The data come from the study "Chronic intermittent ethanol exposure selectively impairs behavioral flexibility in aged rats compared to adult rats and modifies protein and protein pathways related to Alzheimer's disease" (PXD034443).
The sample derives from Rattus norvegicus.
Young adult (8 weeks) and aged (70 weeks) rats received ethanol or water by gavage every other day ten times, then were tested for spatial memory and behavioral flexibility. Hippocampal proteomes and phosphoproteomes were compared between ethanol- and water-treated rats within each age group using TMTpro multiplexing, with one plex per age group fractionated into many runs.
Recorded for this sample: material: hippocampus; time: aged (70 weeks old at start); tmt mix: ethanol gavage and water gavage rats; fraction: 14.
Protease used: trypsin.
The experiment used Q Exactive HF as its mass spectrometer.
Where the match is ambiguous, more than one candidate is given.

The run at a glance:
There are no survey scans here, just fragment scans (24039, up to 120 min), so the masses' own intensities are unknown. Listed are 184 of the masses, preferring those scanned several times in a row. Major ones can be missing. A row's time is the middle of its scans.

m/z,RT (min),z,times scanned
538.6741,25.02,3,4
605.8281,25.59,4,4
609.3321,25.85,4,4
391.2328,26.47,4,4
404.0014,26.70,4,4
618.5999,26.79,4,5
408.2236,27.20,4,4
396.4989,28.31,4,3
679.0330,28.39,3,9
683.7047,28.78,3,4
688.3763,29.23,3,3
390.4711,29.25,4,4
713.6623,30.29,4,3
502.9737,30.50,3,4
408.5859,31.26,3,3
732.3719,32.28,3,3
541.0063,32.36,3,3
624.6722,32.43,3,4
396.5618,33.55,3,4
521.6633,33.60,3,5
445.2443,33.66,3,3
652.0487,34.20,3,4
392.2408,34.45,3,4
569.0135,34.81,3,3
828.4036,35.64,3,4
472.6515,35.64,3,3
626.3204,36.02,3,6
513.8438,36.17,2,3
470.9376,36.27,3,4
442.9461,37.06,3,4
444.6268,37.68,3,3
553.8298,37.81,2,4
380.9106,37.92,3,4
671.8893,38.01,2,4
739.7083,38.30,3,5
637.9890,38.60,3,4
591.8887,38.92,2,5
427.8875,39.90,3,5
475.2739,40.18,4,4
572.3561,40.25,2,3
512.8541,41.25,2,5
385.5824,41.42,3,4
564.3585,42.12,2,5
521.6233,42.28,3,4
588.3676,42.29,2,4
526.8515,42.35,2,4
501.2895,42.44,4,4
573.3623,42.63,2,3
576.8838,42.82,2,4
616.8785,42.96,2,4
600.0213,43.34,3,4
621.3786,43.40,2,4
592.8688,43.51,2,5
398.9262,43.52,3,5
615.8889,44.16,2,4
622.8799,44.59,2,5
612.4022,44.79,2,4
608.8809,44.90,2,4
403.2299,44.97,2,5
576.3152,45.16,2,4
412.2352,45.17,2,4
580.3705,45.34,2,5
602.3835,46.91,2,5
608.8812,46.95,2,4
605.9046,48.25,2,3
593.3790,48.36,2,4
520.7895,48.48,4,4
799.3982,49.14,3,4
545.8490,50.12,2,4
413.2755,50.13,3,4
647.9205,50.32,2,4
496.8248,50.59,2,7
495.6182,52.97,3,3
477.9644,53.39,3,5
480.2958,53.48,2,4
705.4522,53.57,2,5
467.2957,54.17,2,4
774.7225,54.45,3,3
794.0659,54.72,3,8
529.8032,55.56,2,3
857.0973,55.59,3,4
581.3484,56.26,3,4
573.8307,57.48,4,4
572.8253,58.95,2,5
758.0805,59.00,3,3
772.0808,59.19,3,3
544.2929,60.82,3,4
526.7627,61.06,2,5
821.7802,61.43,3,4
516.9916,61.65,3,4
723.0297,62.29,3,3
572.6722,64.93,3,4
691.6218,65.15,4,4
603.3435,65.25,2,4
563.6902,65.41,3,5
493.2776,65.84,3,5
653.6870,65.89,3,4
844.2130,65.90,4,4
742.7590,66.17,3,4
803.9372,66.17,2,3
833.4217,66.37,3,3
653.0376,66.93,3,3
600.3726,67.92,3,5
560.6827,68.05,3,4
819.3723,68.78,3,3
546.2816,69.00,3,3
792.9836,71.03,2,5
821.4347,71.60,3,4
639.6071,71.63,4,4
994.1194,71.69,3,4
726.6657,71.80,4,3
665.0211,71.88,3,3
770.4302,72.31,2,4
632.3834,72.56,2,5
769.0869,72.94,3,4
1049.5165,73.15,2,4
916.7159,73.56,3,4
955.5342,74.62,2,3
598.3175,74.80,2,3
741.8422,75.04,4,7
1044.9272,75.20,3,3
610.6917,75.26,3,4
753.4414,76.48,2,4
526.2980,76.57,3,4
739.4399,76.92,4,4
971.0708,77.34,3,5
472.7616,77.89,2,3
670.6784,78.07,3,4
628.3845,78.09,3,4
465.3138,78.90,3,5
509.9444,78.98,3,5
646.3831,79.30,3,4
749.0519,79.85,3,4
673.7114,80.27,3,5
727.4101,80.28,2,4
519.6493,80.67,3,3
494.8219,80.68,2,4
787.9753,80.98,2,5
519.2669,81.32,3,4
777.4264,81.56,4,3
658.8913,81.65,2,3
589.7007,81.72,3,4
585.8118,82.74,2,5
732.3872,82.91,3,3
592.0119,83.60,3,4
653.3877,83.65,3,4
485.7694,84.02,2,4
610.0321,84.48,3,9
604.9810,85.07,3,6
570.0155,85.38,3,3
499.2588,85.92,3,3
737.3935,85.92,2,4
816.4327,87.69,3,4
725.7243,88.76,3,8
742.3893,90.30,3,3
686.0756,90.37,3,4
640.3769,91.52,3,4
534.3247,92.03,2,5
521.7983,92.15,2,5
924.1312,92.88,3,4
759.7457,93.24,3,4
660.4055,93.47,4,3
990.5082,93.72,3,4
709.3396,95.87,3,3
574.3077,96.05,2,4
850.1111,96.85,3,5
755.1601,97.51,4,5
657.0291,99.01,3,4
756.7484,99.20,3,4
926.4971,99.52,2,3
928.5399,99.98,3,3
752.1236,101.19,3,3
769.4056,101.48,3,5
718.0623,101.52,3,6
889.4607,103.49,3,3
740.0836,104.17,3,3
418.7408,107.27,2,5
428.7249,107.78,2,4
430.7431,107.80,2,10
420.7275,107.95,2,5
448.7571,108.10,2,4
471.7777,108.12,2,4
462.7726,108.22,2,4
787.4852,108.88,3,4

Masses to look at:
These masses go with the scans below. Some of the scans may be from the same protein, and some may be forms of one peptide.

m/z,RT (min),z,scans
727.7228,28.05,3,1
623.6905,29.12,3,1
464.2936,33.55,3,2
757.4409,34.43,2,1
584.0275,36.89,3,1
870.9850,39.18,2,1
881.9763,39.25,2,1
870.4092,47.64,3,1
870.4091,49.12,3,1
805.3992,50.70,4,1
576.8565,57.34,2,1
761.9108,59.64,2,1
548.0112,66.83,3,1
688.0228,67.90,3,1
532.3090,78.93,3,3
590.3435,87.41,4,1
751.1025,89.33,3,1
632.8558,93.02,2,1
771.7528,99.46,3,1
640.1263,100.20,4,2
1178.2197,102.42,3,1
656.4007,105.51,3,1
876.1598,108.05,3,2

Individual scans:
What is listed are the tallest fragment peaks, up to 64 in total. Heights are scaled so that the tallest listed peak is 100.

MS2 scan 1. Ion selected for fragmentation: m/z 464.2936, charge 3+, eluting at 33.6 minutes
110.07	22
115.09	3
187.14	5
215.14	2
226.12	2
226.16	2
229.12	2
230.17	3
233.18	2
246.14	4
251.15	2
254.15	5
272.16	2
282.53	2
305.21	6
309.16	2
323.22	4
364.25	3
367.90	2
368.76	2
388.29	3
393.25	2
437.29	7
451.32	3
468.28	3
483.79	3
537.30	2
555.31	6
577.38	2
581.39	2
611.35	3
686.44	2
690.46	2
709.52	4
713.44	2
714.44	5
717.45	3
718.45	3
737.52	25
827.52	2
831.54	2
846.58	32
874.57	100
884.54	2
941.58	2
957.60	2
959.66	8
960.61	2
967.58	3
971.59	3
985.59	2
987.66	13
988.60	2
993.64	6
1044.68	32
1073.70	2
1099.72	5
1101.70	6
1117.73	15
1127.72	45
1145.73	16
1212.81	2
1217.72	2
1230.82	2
Best match: [+304.2071]-K[+304.2071]HLGTLN (confidence 85%)
Source protein: V-type proton ATPase 116 kDa subunit a 1 (Atp6v0a1, P25286)
Interpreted peaks:
mz,ion
110.07,immonium H
187.14,int(TL-CO)
215.14,int(TL)
229.12,y2-NH3
246.14,y2
251.15,int(HL)
254.15,int(LGT-H2O)
272.16,int(LGT)
305.21,tag ion
709.52,a1
737.52,b1
846.58,a2
874.57,b2
959.66,a3
987.66,b3
1044.68,b4
1117.73,a5
1127.72,b5-H2O
1145.73,b5

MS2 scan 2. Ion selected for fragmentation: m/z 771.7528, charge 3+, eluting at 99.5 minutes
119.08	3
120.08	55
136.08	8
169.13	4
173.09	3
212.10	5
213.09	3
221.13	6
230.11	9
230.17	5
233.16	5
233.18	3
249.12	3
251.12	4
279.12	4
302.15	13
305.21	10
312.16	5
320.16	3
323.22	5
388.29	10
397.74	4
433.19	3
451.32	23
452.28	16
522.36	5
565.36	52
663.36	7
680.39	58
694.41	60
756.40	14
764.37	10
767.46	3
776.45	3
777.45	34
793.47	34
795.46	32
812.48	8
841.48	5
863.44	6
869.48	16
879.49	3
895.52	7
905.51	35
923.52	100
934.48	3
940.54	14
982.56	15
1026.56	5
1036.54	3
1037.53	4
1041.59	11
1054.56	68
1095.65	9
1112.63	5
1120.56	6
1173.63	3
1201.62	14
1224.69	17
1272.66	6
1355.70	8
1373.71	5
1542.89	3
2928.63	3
Best match: [+304.2071]-FIETQMFATFIDNK[+304.2071] (confidence 99%)
Source protein: DENN domain containing 5B (Dennd5b, A0A8I5ZYN4)
Interpreted peaks:
mz,ion
120.08,immonium F
173.09,int(AT)
212.10,int(TQ-H2O)
221.13,int(TF-CO)
230.11,int(TQ)
249.12,int(TF)
251.12,int(MF-CO)
279.12,int(MF)
302.15,int(FAT-H2O)
305.21,tag ion
320.16,int(FAT)
451.32,y1
452.28,b1
565.36,b2
663.36,y3-NH3
680.39,y3
694.41,b3
767.46,a4
776.45,y4-NH3
777.45,b4-H2O
793.47,y4
795.46,b4
895.52,a5
905.51,b5-H2O
923.52,b5
940.54,y5
1026.56,a6
1036.54,b6-H2O
1037.53,b6-NH3
1041.59,y6
1054.56,b6
1112.63,y7
1173.63,a7
1201.62,b7
1272.66,b8
1355.70,b9-H2O
1373.71,b9

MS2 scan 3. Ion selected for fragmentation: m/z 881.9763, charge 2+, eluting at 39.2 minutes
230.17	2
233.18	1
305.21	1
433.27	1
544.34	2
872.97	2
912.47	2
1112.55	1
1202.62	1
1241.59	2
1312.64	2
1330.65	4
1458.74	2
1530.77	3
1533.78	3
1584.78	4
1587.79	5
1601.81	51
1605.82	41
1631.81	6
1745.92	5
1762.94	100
Best match: [+304.2071]-QQSLEAEEAK[+304.2071] with a sodium ion in place of a proton (+21.982 Da) (unlocalised) (confidence 40%)
Source protein: Drebrin (Dbn1, Q07266), if the peptide is right
Interpreted peaks:
mz,ion
305.21,tag ion
433.27,b1
872.97,parent-H2O++
912.47,b5
1112.55,b7
1202.62,y8
1241.59,b8
1312.64,b9
1762.94,parent

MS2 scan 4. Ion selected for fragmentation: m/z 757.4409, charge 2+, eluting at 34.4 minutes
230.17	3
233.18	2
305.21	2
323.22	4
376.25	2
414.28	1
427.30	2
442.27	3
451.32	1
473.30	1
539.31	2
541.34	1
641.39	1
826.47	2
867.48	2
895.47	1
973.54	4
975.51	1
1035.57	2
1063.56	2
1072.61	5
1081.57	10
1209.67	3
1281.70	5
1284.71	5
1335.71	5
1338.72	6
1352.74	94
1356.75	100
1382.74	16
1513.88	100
Best match: unidentified

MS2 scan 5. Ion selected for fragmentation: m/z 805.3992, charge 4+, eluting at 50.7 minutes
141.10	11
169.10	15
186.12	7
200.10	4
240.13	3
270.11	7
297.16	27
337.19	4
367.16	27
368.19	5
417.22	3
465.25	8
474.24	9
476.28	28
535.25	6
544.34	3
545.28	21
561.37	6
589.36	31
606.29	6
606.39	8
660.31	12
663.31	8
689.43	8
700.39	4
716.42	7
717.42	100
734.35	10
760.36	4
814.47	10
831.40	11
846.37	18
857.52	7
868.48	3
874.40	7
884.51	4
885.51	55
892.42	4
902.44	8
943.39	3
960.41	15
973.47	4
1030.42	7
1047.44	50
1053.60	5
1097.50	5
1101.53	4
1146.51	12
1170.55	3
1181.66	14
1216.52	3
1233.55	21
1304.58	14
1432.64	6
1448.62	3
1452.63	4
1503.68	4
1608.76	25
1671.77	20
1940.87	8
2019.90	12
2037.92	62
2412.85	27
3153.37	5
Best match: [+304.2071]-GNLQPAPAQPPGDPAAQASVSNGEDAGGGAGR (confidence 99%)
Source protein: Ubiquitin domain-containing protein UBFD1 (Ubfd1, A6I8V8)
Interpreted peaks:
mz,ion
141.10,int(PA-CO)
169.10,int(PA)
200.10,int(AQ)
240.13,int(APA)
270.11,int(PGD)
297.16,int(QPA)
337.19,int(PAPA)
367.16,int(PPGD)
368.19,int(APAQ)
417.22,y5
465.25,int(PAPAQ)
474.24,y6
476.28,b2
535.25,int(PPGDPA)
545.28,y7
561.37,a3
589.36,b3
660.31,y8
689.43,a4
700.39,b4-NH3
717.42,b4
814.47,b5
846.37,y10
857.52,a6
868.48,b6-NH3
885.51,b6
943.39,y11-NH3
960.41,y11
1030.42,y12-NH3
1047.44,y12
1053.60,b8
1146.51,y13
1181.66,b9
1216.52,y14-NH3
1233.55,y14
1304.58,y15
1432.64,y16
1503.68,y17
1671.77,y19
1940.87,y22
2019.90,y23-H2O
2037.92,y23

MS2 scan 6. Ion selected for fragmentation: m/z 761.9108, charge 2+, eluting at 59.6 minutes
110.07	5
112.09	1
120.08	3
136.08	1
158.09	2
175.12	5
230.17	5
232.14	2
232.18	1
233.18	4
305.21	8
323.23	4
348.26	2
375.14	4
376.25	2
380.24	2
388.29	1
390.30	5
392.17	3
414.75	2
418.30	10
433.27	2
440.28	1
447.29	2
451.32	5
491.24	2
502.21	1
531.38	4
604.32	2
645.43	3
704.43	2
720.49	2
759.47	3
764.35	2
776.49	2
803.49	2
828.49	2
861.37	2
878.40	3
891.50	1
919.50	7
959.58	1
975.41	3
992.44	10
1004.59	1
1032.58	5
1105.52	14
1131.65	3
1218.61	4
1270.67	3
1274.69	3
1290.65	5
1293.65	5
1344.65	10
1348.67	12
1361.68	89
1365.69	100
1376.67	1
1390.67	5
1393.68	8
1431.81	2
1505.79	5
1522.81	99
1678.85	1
Best match: [+304.2071]-LINNC[+57.0215]LVC[+57.0215]GR (confidence 99%)
Source protein: Thyroid hormone receptor interactor 4 (Trip4, A0ABK0LWZ7)
Interpreted peaks:
mz,ion
112.09,immonium R-NH3
158.09,y1-NH3
175.12,y1
232.14,y2
305.21,tag ion
375.14,y3-NH3
390.30,a1
392.17,y3
418.30,b1
491.24,y4
531.38,b2
604.32,y5
645.43,b3
759.47,b4
764.35,y6
861.37,y7-NH3
878.40,y7
891.50,a5
919.50,b5
975.41,y8-NH3
992.44,y8
1004.59,a6
1032.58,b6
1105.52,y9
1131.65,b7
1522.81,parent

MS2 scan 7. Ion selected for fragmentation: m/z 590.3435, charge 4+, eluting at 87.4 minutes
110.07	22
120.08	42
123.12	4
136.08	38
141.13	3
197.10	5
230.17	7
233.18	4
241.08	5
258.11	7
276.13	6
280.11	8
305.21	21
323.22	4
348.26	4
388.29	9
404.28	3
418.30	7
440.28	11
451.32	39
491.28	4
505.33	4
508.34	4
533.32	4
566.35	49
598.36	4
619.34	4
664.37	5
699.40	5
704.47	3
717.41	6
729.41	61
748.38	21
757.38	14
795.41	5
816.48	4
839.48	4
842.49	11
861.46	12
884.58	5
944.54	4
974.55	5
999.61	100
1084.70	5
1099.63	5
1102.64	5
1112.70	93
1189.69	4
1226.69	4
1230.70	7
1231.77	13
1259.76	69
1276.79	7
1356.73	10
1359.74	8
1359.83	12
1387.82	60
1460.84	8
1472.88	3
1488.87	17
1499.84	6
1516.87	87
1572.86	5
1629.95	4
Best match: [+304.2071]-FK[+304.2071]DIFQEIYDK[+304.2071] (confidence 99%)
Source protein: Isocitrate dehydrogenase [NADP] cytoplasmic (Idh1, P41562)
Interpreted peaks:
mz,ion
120.08,immonium F
136.08,immonium Y
258.11,int(QE)
276.13,int(FQ)
305.21,tag ion
451.32,y1
566.35,y2
729.41,y3
842.49,y4
884.58,b2
999.61,b3
1084.70,a4
1112.70,b4
1231.77,a5
1259.76,b5
1359.74,y8
1359.83,a6
1387.82,b6
1488.87,a7
1499.84,b7-NH3
1516.87,b7
1629.95,b8

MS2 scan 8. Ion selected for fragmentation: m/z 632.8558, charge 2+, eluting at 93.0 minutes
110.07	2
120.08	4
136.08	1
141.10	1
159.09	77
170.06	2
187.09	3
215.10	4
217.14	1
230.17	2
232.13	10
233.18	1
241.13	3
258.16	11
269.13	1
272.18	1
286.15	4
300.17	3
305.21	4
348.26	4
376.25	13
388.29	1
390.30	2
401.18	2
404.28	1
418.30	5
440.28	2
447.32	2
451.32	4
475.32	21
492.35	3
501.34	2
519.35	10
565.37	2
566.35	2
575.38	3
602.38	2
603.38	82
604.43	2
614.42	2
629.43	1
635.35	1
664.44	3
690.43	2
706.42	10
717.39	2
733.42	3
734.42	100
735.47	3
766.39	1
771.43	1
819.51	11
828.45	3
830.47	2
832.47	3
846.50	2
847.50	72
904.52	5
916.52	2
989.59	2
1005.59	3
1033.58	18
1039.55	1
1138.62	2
Best match: [+304.2071]-AVQMLWVN (confidence 98%)
Source protein: Plasma membrane calcium-transporting ATPase 1 (Atp2b1, P11505) (or a close relative)
Interpreted peaks:
mz,ion
159.09,immonium W
215.10,y2-NH3
232.13,y2
258.16,int(WV-CO)
272.18,int(LW-CO)
286.15,int(WV)
300.17,int(LW)
305.21,tag ion
348.26,a1
376.25,b1
401.18,y3-NH3
447.32,a2
475.32,b2
575.38,a3
603.38,b3
706.42,a4
717.39,b4-NH3
734.42,b4
819.51,a5
830.47,b5-NH3
847.50,b5
1005.59,a6
1033.58,b6

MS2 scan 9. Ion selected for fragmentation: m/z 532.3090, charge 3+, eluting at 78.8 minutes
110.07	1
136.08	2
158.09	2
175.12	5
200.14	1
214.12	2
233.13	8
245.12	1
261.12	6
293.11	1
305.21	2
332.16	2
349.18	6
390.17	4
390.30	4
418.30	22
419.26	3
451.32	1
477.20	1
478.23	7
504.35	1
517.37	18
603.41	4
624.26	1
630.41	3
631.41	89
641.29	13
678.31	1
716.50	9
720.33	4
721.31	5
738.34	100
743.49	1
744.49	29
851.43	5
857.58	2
Best match: [+304.2071]-LVNILPYESSR (confidence 99%)
Source protein: Receptor-type tyrosine-protein phosphatase S (Ptprs, Q64605)
Interpreted peaks:
mz,ion
136.08,immonium Y
158.09,y1-NH3
175.12,y1
214.12,int(VN)
233.13,int(PY-CO)
245.12,y2-NH3
261.12,int(PY)
293.11,int(YE)
305.21,tag ion
332.16,y3-NH3
349.18,y3
390.17,int(PYE)
390.30,a1
418.30,b1
477.20,int(PYES)
478.23,y4
517.37,b2
603.41,a3
624.26,y5-NH3
631.41,b3
641.29,y5
716.50,a4
720.33,y6-H2O
721.31,y6-NH3
738.34,y6
744.49,b4
851.43,y7
857.58,b5

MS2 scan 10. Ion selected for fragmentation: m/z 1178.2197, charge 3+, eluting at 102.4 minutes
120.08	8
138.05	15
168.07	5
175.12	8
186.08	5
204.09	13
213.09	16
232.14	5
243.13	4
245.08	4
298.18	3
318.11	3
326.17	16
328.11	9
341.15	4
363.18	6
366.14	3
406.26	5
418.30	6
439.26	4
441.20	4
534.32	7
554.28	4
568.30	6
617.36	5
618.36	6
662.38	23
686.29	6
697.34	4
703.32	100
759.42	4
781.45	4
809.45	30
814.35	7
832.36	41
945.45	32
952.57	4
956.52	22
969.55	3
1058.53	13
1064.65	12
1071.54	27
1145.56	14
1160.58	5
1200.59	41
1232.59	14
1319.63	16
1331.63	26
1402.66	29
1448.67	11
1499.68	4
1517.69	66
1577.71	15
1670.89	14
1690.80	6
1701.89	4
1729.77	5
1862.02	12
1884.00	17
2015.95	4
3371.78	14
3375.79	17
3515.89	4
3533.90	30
Best match: [+304.2071]-TQQFFDEMADPDLLEESSSLLEPNEMGR (confidence 99%)
Source protein: V-type proton ATPase 116 kDa subunit a 1 (Atp6v0a1, P25286)
Interpreted peaks:
mz,ion
120.08,immonium F
175.12,y1
213.09,int(DP)
232.14,y2
243.13,int(LE)
245.08,int(DE)
318.11,int(MAD)
326.17,int(PDL)
328.11,int(DPD)
341.15,int(EPN)
363.18,y3
406.26,b1
439.26,int(PDLL)
441.20,int(DPDL)
534.32,b2
568.30,int(PDLLE)
662.38,b3
686.29,y6-NH3
697.34,int(PDLLEE)
703.32,y6
781.45,a4
809.45,b4
814.35,y7-H2O
832.36,y7
945.45,y8
956.52,b5
1058.53,y9
1071.54,b6
1145.56,y10
1200.59,b7
1232.59,y11
1319.63,y12
1331.63,b8
1402.66,b9
1448.67,y13
1499.68,b10-H2O
1517.69,b10
1577.71,y14
1690.80,y15
1729.77,b12
2015.95,y18

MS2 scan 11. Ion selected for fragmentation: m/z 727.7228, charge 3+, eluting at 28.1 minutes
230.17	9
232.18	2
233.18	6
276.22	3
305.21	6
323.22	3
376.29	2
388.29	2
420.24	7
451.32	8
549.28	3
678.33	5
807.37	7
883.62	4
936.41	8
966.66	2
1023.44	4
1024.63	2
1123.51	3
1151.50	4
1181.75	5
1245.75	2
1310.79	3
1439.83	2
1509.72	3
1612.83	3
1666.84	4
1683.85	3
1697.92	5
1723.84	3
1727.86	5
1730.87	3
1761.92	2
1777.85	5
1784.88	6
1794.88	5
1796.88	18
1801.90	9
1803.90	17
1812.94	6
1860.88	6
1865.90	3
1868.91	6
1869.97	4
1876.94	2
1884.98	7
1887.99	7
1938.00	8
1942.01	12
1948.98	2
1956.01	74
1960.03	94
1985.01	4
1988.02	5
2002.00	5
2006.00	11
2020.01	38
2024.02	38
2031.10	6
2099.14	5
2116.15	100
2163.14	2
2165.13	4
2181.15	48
Best match: [+304.2071]-DEEEESQM[+15.9949]K[+304.2071]K[+304.2071] (confidence 90%)
Source protein: Drebrin (Dbn1, Q07266)
Interpreted peaks:
mz,ion
305.21,tag ion
420.24,b1
451.32,y1
549.28,b2
678.33,b3
807.37,b4
883.62,y2
936.41,b5
966.66,y3-CH4SO
1023.44,b6
1123.51,a7
1151.50,b7
1181.75,y5-CH4SO
1245.75,y5
1310.79,y6-CH4SO
1439.83,y7-CH4SO
1666.84,b9-CH4SO
1697.92,y9-CH4SO
1761.92,y9
2181.15,parent

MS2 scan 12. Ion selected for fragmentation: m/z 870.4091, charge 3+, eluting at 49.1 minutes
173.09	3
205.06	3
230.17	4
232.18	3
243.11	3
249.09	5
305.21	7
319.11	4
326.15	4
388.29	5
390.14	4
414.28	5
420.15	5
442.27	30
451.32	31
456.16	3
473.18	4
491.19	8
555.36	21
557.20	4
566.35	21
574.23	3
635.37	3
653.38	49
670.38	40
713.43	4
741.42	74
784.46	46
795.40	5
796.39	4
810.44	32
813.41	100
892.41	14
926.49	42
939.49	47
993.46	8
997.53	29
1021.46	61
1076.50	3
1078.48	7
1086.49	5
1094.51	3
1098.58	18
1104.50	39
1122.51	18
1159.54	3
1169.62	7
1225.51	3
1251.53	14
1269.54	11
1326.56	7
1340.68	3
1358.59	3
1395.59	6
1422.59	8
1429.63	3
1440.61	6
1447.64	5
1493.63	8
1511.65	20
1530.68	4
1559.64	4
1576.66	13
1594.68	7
Best match: [+304.2071]-HLDAC[+47.9847]ETM[+15.9949]GNATAIC[+57.0215]SDK[+304.2071] (confidence 90%)
Source protein: Plasma membrane calcium-transporting ATPase 1 (Atp2b1, P11505) (or a close relative)
Interpreted peaks:
mz,ion
173.09,int(AT)
205.06,int(M[+15.9949]G)
243.11,int(GNA)
249.09,int(TM[+15.9949])
305.21,tag ion
319.11,int(M[+15.9949]GN)
390.14,int(M[+15.9949]GNA)
414.28,a1
420.15,int(TM[+15.9949]GN)
442.27,b1
451.32,y1
555.36,b2
566.35,y2
635.37,y3-H2O
653.38,y3
670.38,b3
713.43,a4
741.42,b4
795.40,y4-H2O
796.39,y4-NH3
813.41,y4
892.41,b5
926.49,y5
993.46,a6
997.53,y6
1021.46,b6
1094.51,a7
1098.58,y7
1104.50,b7-H2O
1122.51,b7
1169.62,y8
1251.53,b8-H2O
1269.54,b8
1326.56,b9
1340.68,y10
1422.59,b10-H2O
1440.61,b10
1447.64,b11-CH4SO
1493.63,b11-H2O
1511.65,b11
1594.68,b12-H2O

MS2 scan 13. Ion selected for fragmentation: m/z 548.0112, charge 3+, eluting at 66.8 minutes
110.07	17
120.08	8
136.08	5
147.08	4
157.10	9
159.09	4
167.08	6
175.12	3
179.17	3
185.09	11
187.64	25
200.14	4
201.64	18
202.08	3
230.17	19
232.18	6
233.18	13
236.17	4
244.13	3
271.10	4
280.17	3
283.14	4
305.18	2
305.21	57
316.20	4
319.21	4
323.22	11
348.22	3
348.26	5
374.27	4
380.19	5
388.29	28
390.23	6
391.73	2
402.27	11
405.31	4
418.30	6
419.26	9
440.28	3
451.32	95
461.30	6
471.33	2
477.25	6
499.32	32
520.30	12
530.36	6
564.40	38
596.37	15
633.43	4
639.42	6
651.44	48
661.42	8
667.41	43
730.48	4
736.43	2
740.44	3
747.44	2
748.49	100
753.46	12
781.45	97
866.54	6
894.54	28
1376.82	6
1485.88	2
Best match: [+304.2071]-PPPANLPSLK[+304.2071] (confidence 99%)
Source protein: Protein PRRC2A (Prrc2a, Q6MG48)
Interpreted peaks:
mz,ion
157.10,int(PS-CO)
167.08,int(PS-H2O)
185.09,int(PS)
283.14,int(PAN)
305.21,tag ion
374.27,a1
380.19,int(PPAN)
402.27,b1
451.32,y1
471.33,a2
499.32,b2
564.40,y2
596.37,b3
633.43,y3-H2O
639.42,a4
651.44,y3
667.41,b4
730.48,y4-H2O
748.49,y4
753.46,a5
781.45,b5
866.54,a6
894.54,b6

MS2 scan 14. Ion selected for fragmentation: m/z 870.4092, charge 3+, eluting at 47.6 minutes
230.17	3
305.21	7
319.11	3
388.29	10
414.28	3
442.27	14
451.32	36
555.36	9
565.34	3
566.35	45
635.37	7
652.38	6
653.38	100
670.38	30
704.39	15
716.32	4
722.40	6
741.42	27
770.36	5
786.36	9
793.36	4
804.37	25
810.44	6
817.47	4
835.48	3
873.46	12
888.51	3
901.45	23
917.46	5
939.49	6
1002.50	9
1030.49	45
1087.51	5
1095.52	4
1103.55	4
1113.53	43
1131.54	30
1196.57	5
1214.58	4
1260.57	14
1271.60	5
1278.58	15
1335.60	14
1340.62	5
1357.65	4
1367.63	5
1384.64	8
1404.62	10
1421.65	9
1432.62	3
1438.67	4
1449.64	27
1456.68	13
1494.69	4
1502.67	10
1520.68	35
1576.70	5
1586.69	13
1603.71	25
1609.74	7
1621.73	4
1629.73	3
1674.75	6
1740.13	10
The same precursor as scan 12. A modification may sit on another residue here, which would move the fragments between the two sites. Recurring here: scan 12's b1, b2, b3, b4, y1, y2 and y3.
Best match: [+304.2071]-HLDAC[+57.0215]ETM[+15.9949]GNATAIC[+47.9847]SDK[+304.2071] (confidence 90%)
Source protein: Plasma membrane calcium-transporting ATPase 1 (Atp2b1, P11505) (or a close relative)
Interpreted peaks:
mz,ion
305.21,tag ion
319.11,int(M[+15.9949]GN)
414.28,a1
442.27,b1
451.32,y1
555.36,b2
566.35,y2
635.37,y3-H2O
652.38,b3-H2O
653.38,y3
670.38,b3
716.32,b10-H2O++
741.42,b4
786.36,y4-H2O
804.37,y4
873.46,a5
901.45,b5
917.46,y5
1002.50,a6
1030.49,b6
1103.55,a7
1113.53,b7-H2O
1131.54,b7
1214.58,b8-CH4SO
1260.57,b8-H2O
1271.60,b9-CH4SO
1278.58,b8
1335.60,b9
1421.65,a10
1432.62,b10-NH3
1449.64,b10
1456.68,b11-CH4SO
1502.67,b11-H2O
1520.68,b11
1603.71,b12-H2O
1621.73,b12
1674.75,b13-H2O

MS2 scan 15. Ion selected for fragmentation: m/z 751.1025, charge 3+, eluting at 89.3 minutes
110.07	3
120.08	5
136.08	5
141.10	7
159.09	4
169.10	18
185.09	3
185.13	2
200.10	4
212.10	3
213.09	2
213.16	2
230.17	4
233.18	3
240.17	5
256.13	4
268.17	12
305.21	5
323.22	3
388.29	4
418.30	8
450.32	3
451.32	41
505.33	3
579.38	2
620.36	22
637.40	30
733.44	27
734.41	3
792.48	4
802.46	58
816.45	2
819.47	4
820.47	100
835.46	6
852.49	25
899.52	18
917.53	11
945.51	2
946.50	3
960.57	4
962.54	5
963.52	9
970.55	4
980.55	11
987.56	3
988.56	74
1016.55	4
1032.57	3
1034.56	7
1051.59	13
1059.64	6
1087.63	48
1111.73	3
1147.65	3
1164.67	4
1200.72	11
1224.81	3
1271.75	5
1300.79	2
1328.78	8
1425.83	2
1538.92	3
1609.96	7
Best match: [+304.2071]-LSDLSPAVIAQTNWK[+304.2071] (confidence 99%)
Source protein: DENN domain containing 5B (Dennd5b, A0A8I5ZYN4)
Interpreted peaks:
mz,ion
141.10,int(PA-CO)
159.09,immonium W
169.10,int(PA)
185.09,int(SP)
185.13,int(IA)
200.10,int(AQ)
213.16,int(VI)
256.13,int(SPA)
268.17,int(PAV)
305.21,tag ion
418.30,b1
451.32,y1
505.33,b2
620.36,b3
637.40,y2
733.44,b4
734.41,y3-NH3
792.48,a5
802.46,b5-H2O
820.47,b5
835.46,y4-NH3
852.49,y4
899.52,b6-H2O
917.53,b6
960.57,a7
962.54,y5-H2O
963.52,y5-NH3
970.55,b7-H2O
980.55,y5
988.56,b7
1034.56,y6-NH3
1051.59,y6
1059.64,a8
1087.63,b8
1147.65,y7-NH3
1164.67,y7
1200.72,b9
1271.75,b10

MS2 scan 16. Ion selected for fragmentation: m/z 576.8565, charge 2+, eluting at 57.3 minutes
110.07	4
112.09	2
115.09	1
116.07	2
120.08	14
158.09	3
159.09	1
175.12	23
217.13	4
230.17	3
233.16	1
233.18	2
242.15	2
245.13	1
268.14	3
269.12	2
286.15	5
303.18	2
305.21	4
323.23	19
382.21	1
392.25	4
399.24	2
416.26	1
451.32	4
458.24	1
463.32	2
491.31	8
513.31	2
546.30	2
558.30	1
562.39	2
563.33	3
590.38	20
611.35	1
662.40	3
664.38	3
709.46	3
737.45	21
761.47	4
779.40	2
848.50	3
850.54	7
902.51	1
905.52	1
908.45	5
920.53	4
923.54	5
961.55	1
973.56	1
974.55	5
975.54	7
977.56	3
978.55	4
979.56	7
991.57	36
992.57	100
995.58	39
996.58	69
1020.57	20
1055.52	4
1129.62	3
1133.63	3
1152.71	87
Best match: [+304.2071]-SVVFLQR (confidence 99%)
Source protein: Kynurenine formamidase (Afmid, M0RC77)
Interpreted peaks:
mz,ion
112.09,immonium R-NH3
120.08,immonium F
158.09,y1-NH3
175.12,y1
286.15,y2-NH3
303.18,y2
305.21,tag ion
392.25,b1
399.24,y3-NH3
416.26,y3
463.32,a2
491.31,b2
546.30,y4-NH3
562.39,a3
563.33,y4
590.38,b3
662.40,y5
709.46,a4
737.45,b4
761.47,y6
850.54,b5
1152.71,parent

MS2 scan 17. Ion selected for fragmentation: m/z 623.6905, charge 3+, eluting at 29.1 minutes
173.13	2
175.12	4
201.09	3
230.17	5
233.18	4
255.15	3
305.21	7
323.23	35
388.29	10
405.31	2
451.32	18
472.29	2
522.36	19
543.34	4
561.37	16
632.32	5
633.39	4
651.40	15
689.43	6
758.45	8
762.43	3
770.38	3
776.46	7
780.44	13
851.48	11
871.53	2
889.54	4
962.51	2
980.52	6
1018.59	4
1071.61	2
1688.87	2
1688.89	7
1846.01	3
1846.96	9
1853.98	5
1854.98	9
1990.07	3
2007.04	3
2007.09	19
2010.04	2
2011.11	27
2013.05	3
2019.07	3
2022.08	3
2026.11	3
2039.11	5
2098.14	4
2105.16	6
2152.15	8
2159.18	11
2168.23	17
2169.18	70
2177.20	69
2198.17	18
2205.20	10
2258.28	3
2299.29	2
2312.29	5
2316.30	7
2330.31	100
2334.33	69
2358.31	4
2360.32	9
Best match: K[+304.2071]QQSLEAEEAK[+304.2071] (confidence 98%)
Source protein: Drebrin (Dbn1, Q07266)
Interpreted peaks:
mz,ion
305.21,tag ion
405.31,a1
451.32,y1
522.36,y2
561.37,b2
633.39,y3-H2O
651.40,y3
689.43,b3
758.45,b4-H2O
762.43,y4-H2O
776.46,b4
780.44,y4
851.48,y5
871.53,b5-H2O
889.54,b5
962.51,y6-H2O
980.52,y6
1018.59,b6
1071.61,b7-H2O

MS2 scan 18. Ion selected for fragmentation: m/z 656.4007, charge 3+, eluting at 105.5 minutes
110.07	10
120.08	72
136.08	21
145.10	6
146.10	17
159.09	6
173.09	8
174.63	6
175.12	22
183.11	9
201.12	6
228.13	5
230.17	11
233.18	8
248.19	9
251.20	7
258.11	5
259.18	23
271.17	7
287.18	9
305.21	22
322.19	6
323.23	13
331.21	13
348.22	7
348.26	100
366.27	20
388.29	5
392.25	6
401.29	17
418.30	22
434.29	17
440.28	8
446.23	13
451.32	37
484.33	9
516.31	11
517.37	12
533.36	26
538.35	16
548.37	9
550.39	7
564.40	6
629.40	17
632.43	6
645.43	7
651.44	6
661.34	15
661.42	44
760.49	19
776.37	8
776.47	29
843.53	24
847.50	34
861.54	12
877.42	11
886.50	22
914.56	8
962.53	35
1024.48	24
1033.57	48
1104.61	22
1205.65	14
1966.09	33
Best match: [+304.2071]-LTFYGFLVALSK[+304.2071] (confidence 99%)
Source protein: Centriolar satellite-associated tubulin polyglutamylase complex regulator 1 (Cstpp1, Q5M9F0)
Interpreted peaks:
mz,ion
120.08,immonium F
136.08,immonium Y
305.21,tag ion
418.30,b1
434.29,y1-NH3
451.32,y1
538.35,y2
651.44,y3
886.50,b5
1033.57,b6

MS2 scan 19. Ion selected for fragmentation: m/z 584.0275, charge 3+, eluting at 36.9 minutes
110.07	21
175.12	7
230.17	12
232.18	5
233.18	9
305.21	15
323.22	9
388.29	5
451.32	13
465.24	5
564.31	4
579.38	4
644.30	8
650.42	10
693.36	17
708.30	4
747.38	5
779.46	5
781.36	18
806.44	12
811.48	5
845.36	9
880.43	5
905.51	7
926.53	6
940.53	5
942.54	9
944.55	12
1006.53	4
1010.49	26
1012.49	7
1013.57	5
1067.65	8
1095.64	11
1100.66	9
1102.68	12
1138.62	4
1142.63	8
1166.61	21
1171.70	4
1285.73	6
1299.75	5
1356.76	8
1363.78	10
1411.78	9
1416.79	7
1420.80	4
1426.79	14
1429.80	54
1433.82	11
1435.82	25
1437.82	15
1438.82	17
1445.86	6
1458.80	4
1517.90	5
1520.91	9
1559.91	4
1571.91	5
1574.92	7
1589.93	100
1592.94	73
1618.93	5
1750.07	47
Best match: [+304.2071]-SK[+304.2071]FEAQK[+304.2071] (confidence 90%)
Source protein: Isocitrate dehydrogenase [NADP] cytoplasmic (Idh1, P41562)
Interpreted peaks:
mz,ion
305.21,tag ion
451.32,y1
579.38,y2
650.42,y3
779.46,y4
926.53,y5
1100.66,b4
1171.70,b5
1299.75,b6
1750.07,parent

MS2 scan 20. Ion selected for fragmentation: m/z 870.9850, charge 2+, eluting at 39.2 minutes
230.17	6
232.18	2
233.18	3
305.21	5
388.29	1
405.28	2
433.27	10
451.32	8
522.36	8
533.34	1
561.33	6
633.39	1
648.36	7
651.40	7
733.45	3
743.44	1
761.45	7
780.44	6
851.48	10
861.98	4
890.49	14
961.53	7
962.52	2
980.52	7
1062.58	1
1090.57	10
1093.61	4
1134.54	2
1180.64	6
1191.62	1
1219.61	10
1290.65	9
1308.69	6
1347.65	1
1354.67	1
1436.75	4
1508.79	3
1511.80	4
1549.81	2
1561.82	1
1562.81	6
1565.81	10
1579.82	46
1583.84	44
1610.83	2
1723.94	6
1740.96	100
Compared with scan 17, this peptide measures about 128.09 Da lighter. The peaks in common include that scan's y1, y2, y3, y4, y5 and y6. Shifted by that mass: that scan's b2 to 433.27 (b1 here), b3 to 561.33 (b2 here), b4 to 648.36 (b3 here), b5 to 761.45 (b4 here), b6 to 890.49 (b5 here).
Best match: [+304.2071]-QQSLEAEEAK[+304.2071] (confidence 99%)
Source protein: Drebrin (Dbn1, Q07266)
Interpreted peaks:
mz,ion
305.21,tag ion
405.28,a1
433.27,b1
451.32,y1
522.36,y2
533.34,a2
561.33,b2
633.39,y3-H2O
648.36,b3
651.40,y3
733.45,a4
743.44,b4-H2O
761.45,b4
780.44,y4
851.48,y5
861.98,parent-H2O++
890.49,b5
961.53,b6
962.52,y6-H2O
980.52,y6
1062.58,a7
1090.57,b7
1093.61,y7
1180.64,y8
1191.62,a8
1219.61,b8
1290.65,b9
1308.69,y9
1740.96,parent

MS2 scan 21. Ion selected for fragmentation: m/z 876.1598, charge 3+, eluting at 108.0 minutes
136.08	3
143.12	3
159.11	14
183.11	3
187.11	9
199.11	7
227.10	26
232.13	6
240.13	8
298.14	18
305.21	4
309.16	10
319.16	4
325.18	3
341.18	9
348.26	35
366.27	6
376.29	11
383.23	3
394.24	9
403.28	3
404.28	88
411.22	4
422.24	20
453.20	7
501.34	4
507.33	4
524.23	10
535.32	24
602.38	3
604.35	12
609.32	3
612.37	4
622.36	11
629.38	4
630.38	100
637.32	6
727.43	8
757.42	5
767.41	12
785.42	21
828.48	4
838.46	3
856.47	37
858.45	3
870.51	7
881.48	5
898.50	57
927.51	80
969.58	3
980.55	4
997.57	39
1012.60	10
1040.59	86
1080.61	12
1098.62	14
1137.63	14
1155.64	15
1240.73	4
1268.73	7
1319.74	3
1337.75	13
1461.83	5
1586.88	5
Best match: [+304.2071]-VPEPEAIPPNILSYLVTGISVN (confidence 99%)
Source protein: Plasma membrane calcium-transporting ATPase 1 (Atp2b1, P11505)
Interpreted peaks:
mz,ion
136.08,immonium Y
159.11,int(SV-CO)
187.11,int(SV)
199.11,int(PE-CO)
227.10,int(PE)
232.13,y2
298.14,int(PEA)
305.21,tag ion
309.16,int(PPN)
319.16,y3
325.18,int(PNI)
376.29,a1
404.28,b1
411.22,int(PEAI)
422.24,int(IPPN)
453.20,int(PEPE)
501.34,b2
524.23,int(PEPEA)
535.32,int(PPNIL)
602.38,a3
612.37,b3-H2O
622.36,int(PPNILS)
630.38,b3
637.32,int(PEPEAI)
727.43,b4
828.48,a5
838.46,b5-H2O
856.47,b5
927.51,b6
1012.60,a7
1040.59,b7
1461.83,b11
1586.88,y15

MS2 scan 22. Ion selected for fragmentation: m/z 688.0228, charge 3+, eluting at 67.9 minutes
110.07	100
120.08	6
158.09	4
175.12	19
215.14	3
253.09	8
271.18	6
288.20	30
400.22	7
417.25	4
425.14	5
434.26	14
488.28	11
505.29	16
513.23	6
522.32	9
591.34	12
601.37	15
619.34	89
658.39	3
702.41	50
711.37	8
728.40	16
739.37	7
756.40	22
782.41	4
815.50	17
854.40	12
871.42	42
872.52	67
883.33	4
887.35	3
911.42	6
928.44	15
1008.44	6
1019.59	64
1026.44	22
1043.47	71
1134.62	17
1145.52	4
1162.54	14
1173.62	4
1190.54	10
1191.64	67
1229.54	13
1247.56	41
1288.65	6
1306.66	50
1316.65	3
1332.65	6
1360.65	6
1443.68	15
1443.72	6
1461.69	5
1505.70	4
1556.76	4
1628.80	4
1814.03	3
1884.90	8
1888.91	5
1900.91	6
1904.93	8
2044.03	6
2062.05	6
Best match: [+304.2071]-EANHDGDFGITLAELR (confidence 99%)
Source protein: Plasma membrane calcium-transporting ATPase 1 (Atp2b1, P11505)
Interpreted peaks:
mz,ion
110.07,immonium H
120.08,immonium F
158.09,y1-NH3
175.12,y1
215.14,int(IT)
253.09,int(HD)
271.18,y2-NH3
288.20,y2
400.22,y3-NH3
417.25,y3
425.14,int(HDGD)
434.26,b1
488.28,y4
505.29,b2
513.23,b7-H2O++
591.34,a3
601.37,y5
619.34,b3
702.41,y6
728.40,a4
739.37,b4-NH3
756.40,b4
815.50,y7
854.40,b5-NH3
871.42,b5
872.52,y8
911.42,b6-NH3
928.44,b6
1019.59,y9
1026.44,b7-NH3
1043.47,b7
1134.62,y10
1162.54,a8
1173.62,y11-H2O
1190.54,b8
1191.64,y11
1229.54,b9-H2O
1247.56,b9
1288.65,y12-H2O
1306.66,y12
1332.65,a10
1360.65,b10
1443.68,b11-H2O
1443.72,y13
1461.69,b11
1556.76,b12-H2O
1628.80,y15
2062.05,parent

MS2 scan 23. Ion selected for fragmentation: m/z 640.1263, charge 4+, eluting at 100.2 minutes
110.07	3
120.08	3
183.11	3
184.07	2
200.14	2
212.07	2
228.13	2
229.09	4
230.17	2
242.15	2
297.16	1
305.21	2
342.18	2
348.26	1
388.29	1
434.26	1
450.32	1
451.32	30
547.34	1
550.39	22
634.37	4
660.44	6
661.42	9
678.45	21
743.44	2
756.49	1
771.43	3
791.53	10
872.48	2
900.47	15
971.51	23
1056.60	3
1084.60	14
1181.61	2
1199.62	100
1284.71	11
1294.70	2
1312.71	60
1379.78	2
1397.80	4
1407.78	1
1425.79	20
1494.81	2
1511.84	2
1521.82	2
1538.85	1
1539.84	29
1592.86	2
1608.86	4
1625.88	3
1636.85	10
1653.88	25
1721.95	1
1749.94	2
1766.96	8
Best match: [+304.2071]-EISHEAIDLINNLLQVK[+304.2071] (confidence 99%)
Source protein: Serine/threonine-protein kinase D1 (Prkd1, Q9WTQ1)
Interpreted peaks:
mz,ion
110.07,immonium H
200.14,int(IN-CO)
228.13,int(IN)
229.09,int(NN)
242.15,int(LQ)
305.21,tag ion
342.18,int(INN)
434.26,b1
451.32,y1
547.34,b2
550.39,y2
634.37,b3
660.44,y3-H2O
661.42,y3-NH3
678.45,y3
743.44,a4
771.43,b4
791.53,y4
872.48,a5
900.47,b5
971.51,b6
1056.60,a7
1084.60,b7
1181.61,b8-H2O
1199.62,b8
1284.71,a9
1294.70,b9-H2O
1312.71,b9
1397.80,a10
1407.78,b10-H2O
1425.79,b10
1511.84,a11
1521.82,b11-H2O
1539.84,b11
1625.88,a12
1636.85,b12-NH3
1653.88,b12
1749.94,b13-NH3
1766.96,b13

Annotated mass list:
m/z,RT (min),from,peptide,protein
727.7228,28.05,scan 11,[+304.2071]-DEEEESQM[+15.9949]K[+304.2071]K[+304.2071],Dbn1
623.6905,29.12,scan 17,K[+304.2071]QQSLEAEEAK[+304.2071],Dbn1
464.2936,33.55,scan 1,[+304.2071]-K[+304.2071]HLGTLN,Atp6v0a1
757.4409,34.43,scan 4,unassigned,-
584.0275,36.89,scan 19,[+304.2071]-SK[+304.2071]FEAQK[+304.2071],Idh1
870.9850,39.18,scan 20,[+304.2071]-QQSLEAEEAK[+304.2071],Dbn1
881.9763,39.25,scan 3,[+304.2071]-QQSLEAEEAK[+304.2071] with a sodium ion in place of a proton (+21.982 Da) (unlocalised) (only a guess),"Dbn1, if the peptide is right"
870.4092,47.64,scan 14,[+304.2071]-HLDAC[+57.0215]ETM[+15.9949]GNATAIC[+47.9847]SDK[+304.2071],Atp2b1 (or a close relative)
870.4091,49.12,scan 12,[+304.2071]-HLDAC[+47.9847]ETM[+15.9949]GNATAIC[+57.0215]SDK[+304.2071],Atp2b1 (or a close relative)
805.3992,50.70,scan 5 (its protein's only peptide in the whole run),[+304.2071]-GNLQPAPAQPPGDPAAQASVSNGEDAGGGAGR,Ubfd1 (rests on one peptide)
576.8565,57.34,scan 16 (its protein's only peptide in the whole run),[+304.2071]-SVVFLQR,Afmid (rests on one peptide)
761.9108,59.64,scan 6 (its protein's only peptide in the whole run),[+304.2071]-LINNC[+57.0215]LVC[+57.0215]GR,Trip4 (rests on one peptide)
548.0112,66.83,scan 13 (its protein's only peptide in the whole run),[+304.2071]-PPPANLPSLK[+304.2071],Prrc2a (rests on one peptide)
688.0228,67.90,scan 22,[+304.2071]-EANHDGDFGITLAELR,Atp2b1
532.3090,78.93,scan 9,[+304.2071]-LVNILPYESSR,Ptprs
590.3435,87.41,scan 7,[+304.2071]-FK[+304.2071]DIFQEIYDK[+304.2071],Idh1
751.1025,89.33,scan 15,[+304.2071]-LSDLSPAVIAQTNWK[+304.2071],Dennd5b
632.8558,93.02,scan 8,[+304.2071]-AVQMLWVN,Atp2b1 (or a close relative)
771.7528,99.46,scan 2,[+304.2071]-FIETQMFATFIDNK[+304.2071],Dennd5b
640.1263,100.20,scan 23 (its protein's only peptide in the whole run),[+304.2071]-EISHEAIDLINNLLQVK[+304.2071],Prkd1 (rests on one peptide)
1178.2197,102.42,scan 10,[+304.2071]-TQQFFDEMADPDLLEESSSLLEPNEMGR,Atp6v0a1
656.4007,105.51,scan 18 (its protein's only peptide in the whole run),[+304.2071]-LTFYGFLVALSK[+304.2071],Cstpp1 (rests on one peptide)
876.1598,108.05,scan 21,[+304.2071]-VPEPEAIPPNILSYLVTGISVN,Atp2b1

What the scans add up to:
- Scans 1 and 10: 2 peptides of V-type proton ATPase 116 kDa subunit a 1 (Atp6v0a1, P25286). These scans cover residues 135-162 and 667-673 of its 838 residues.
- Scans 2 and 15: 2 peptides of DENN domain containing 5B (Dennd5b, A0A8I5ZYN4). These scans cover residues 561-574 and 757-771 of its 1311 residues.
- Scans 7 and 19: 2 peptides of Isocitrate dehydrogenase [NADP] cytoplasmic (Idh1, P41562). These scans cover residues 223-233 and 237-243 of its 414 residues.
- Scans 8, 12, 14, 21 and 22: 4 peptides of Plasma membrane calcium-transporting ATPase 1 (Atp2b1, P11505). These scans cover residues 20-35, 459-476, 500-521 and 884-891 of its 1220 residues. 2 of the peptides could also come from a close relative.
- Scans 11, 17 and 20: 3 peptides of Drebrin (Dbn1, Q07266). These scans cover residues 238-248 and 262-271 of its 707 residues. Scan 3 may belong here too.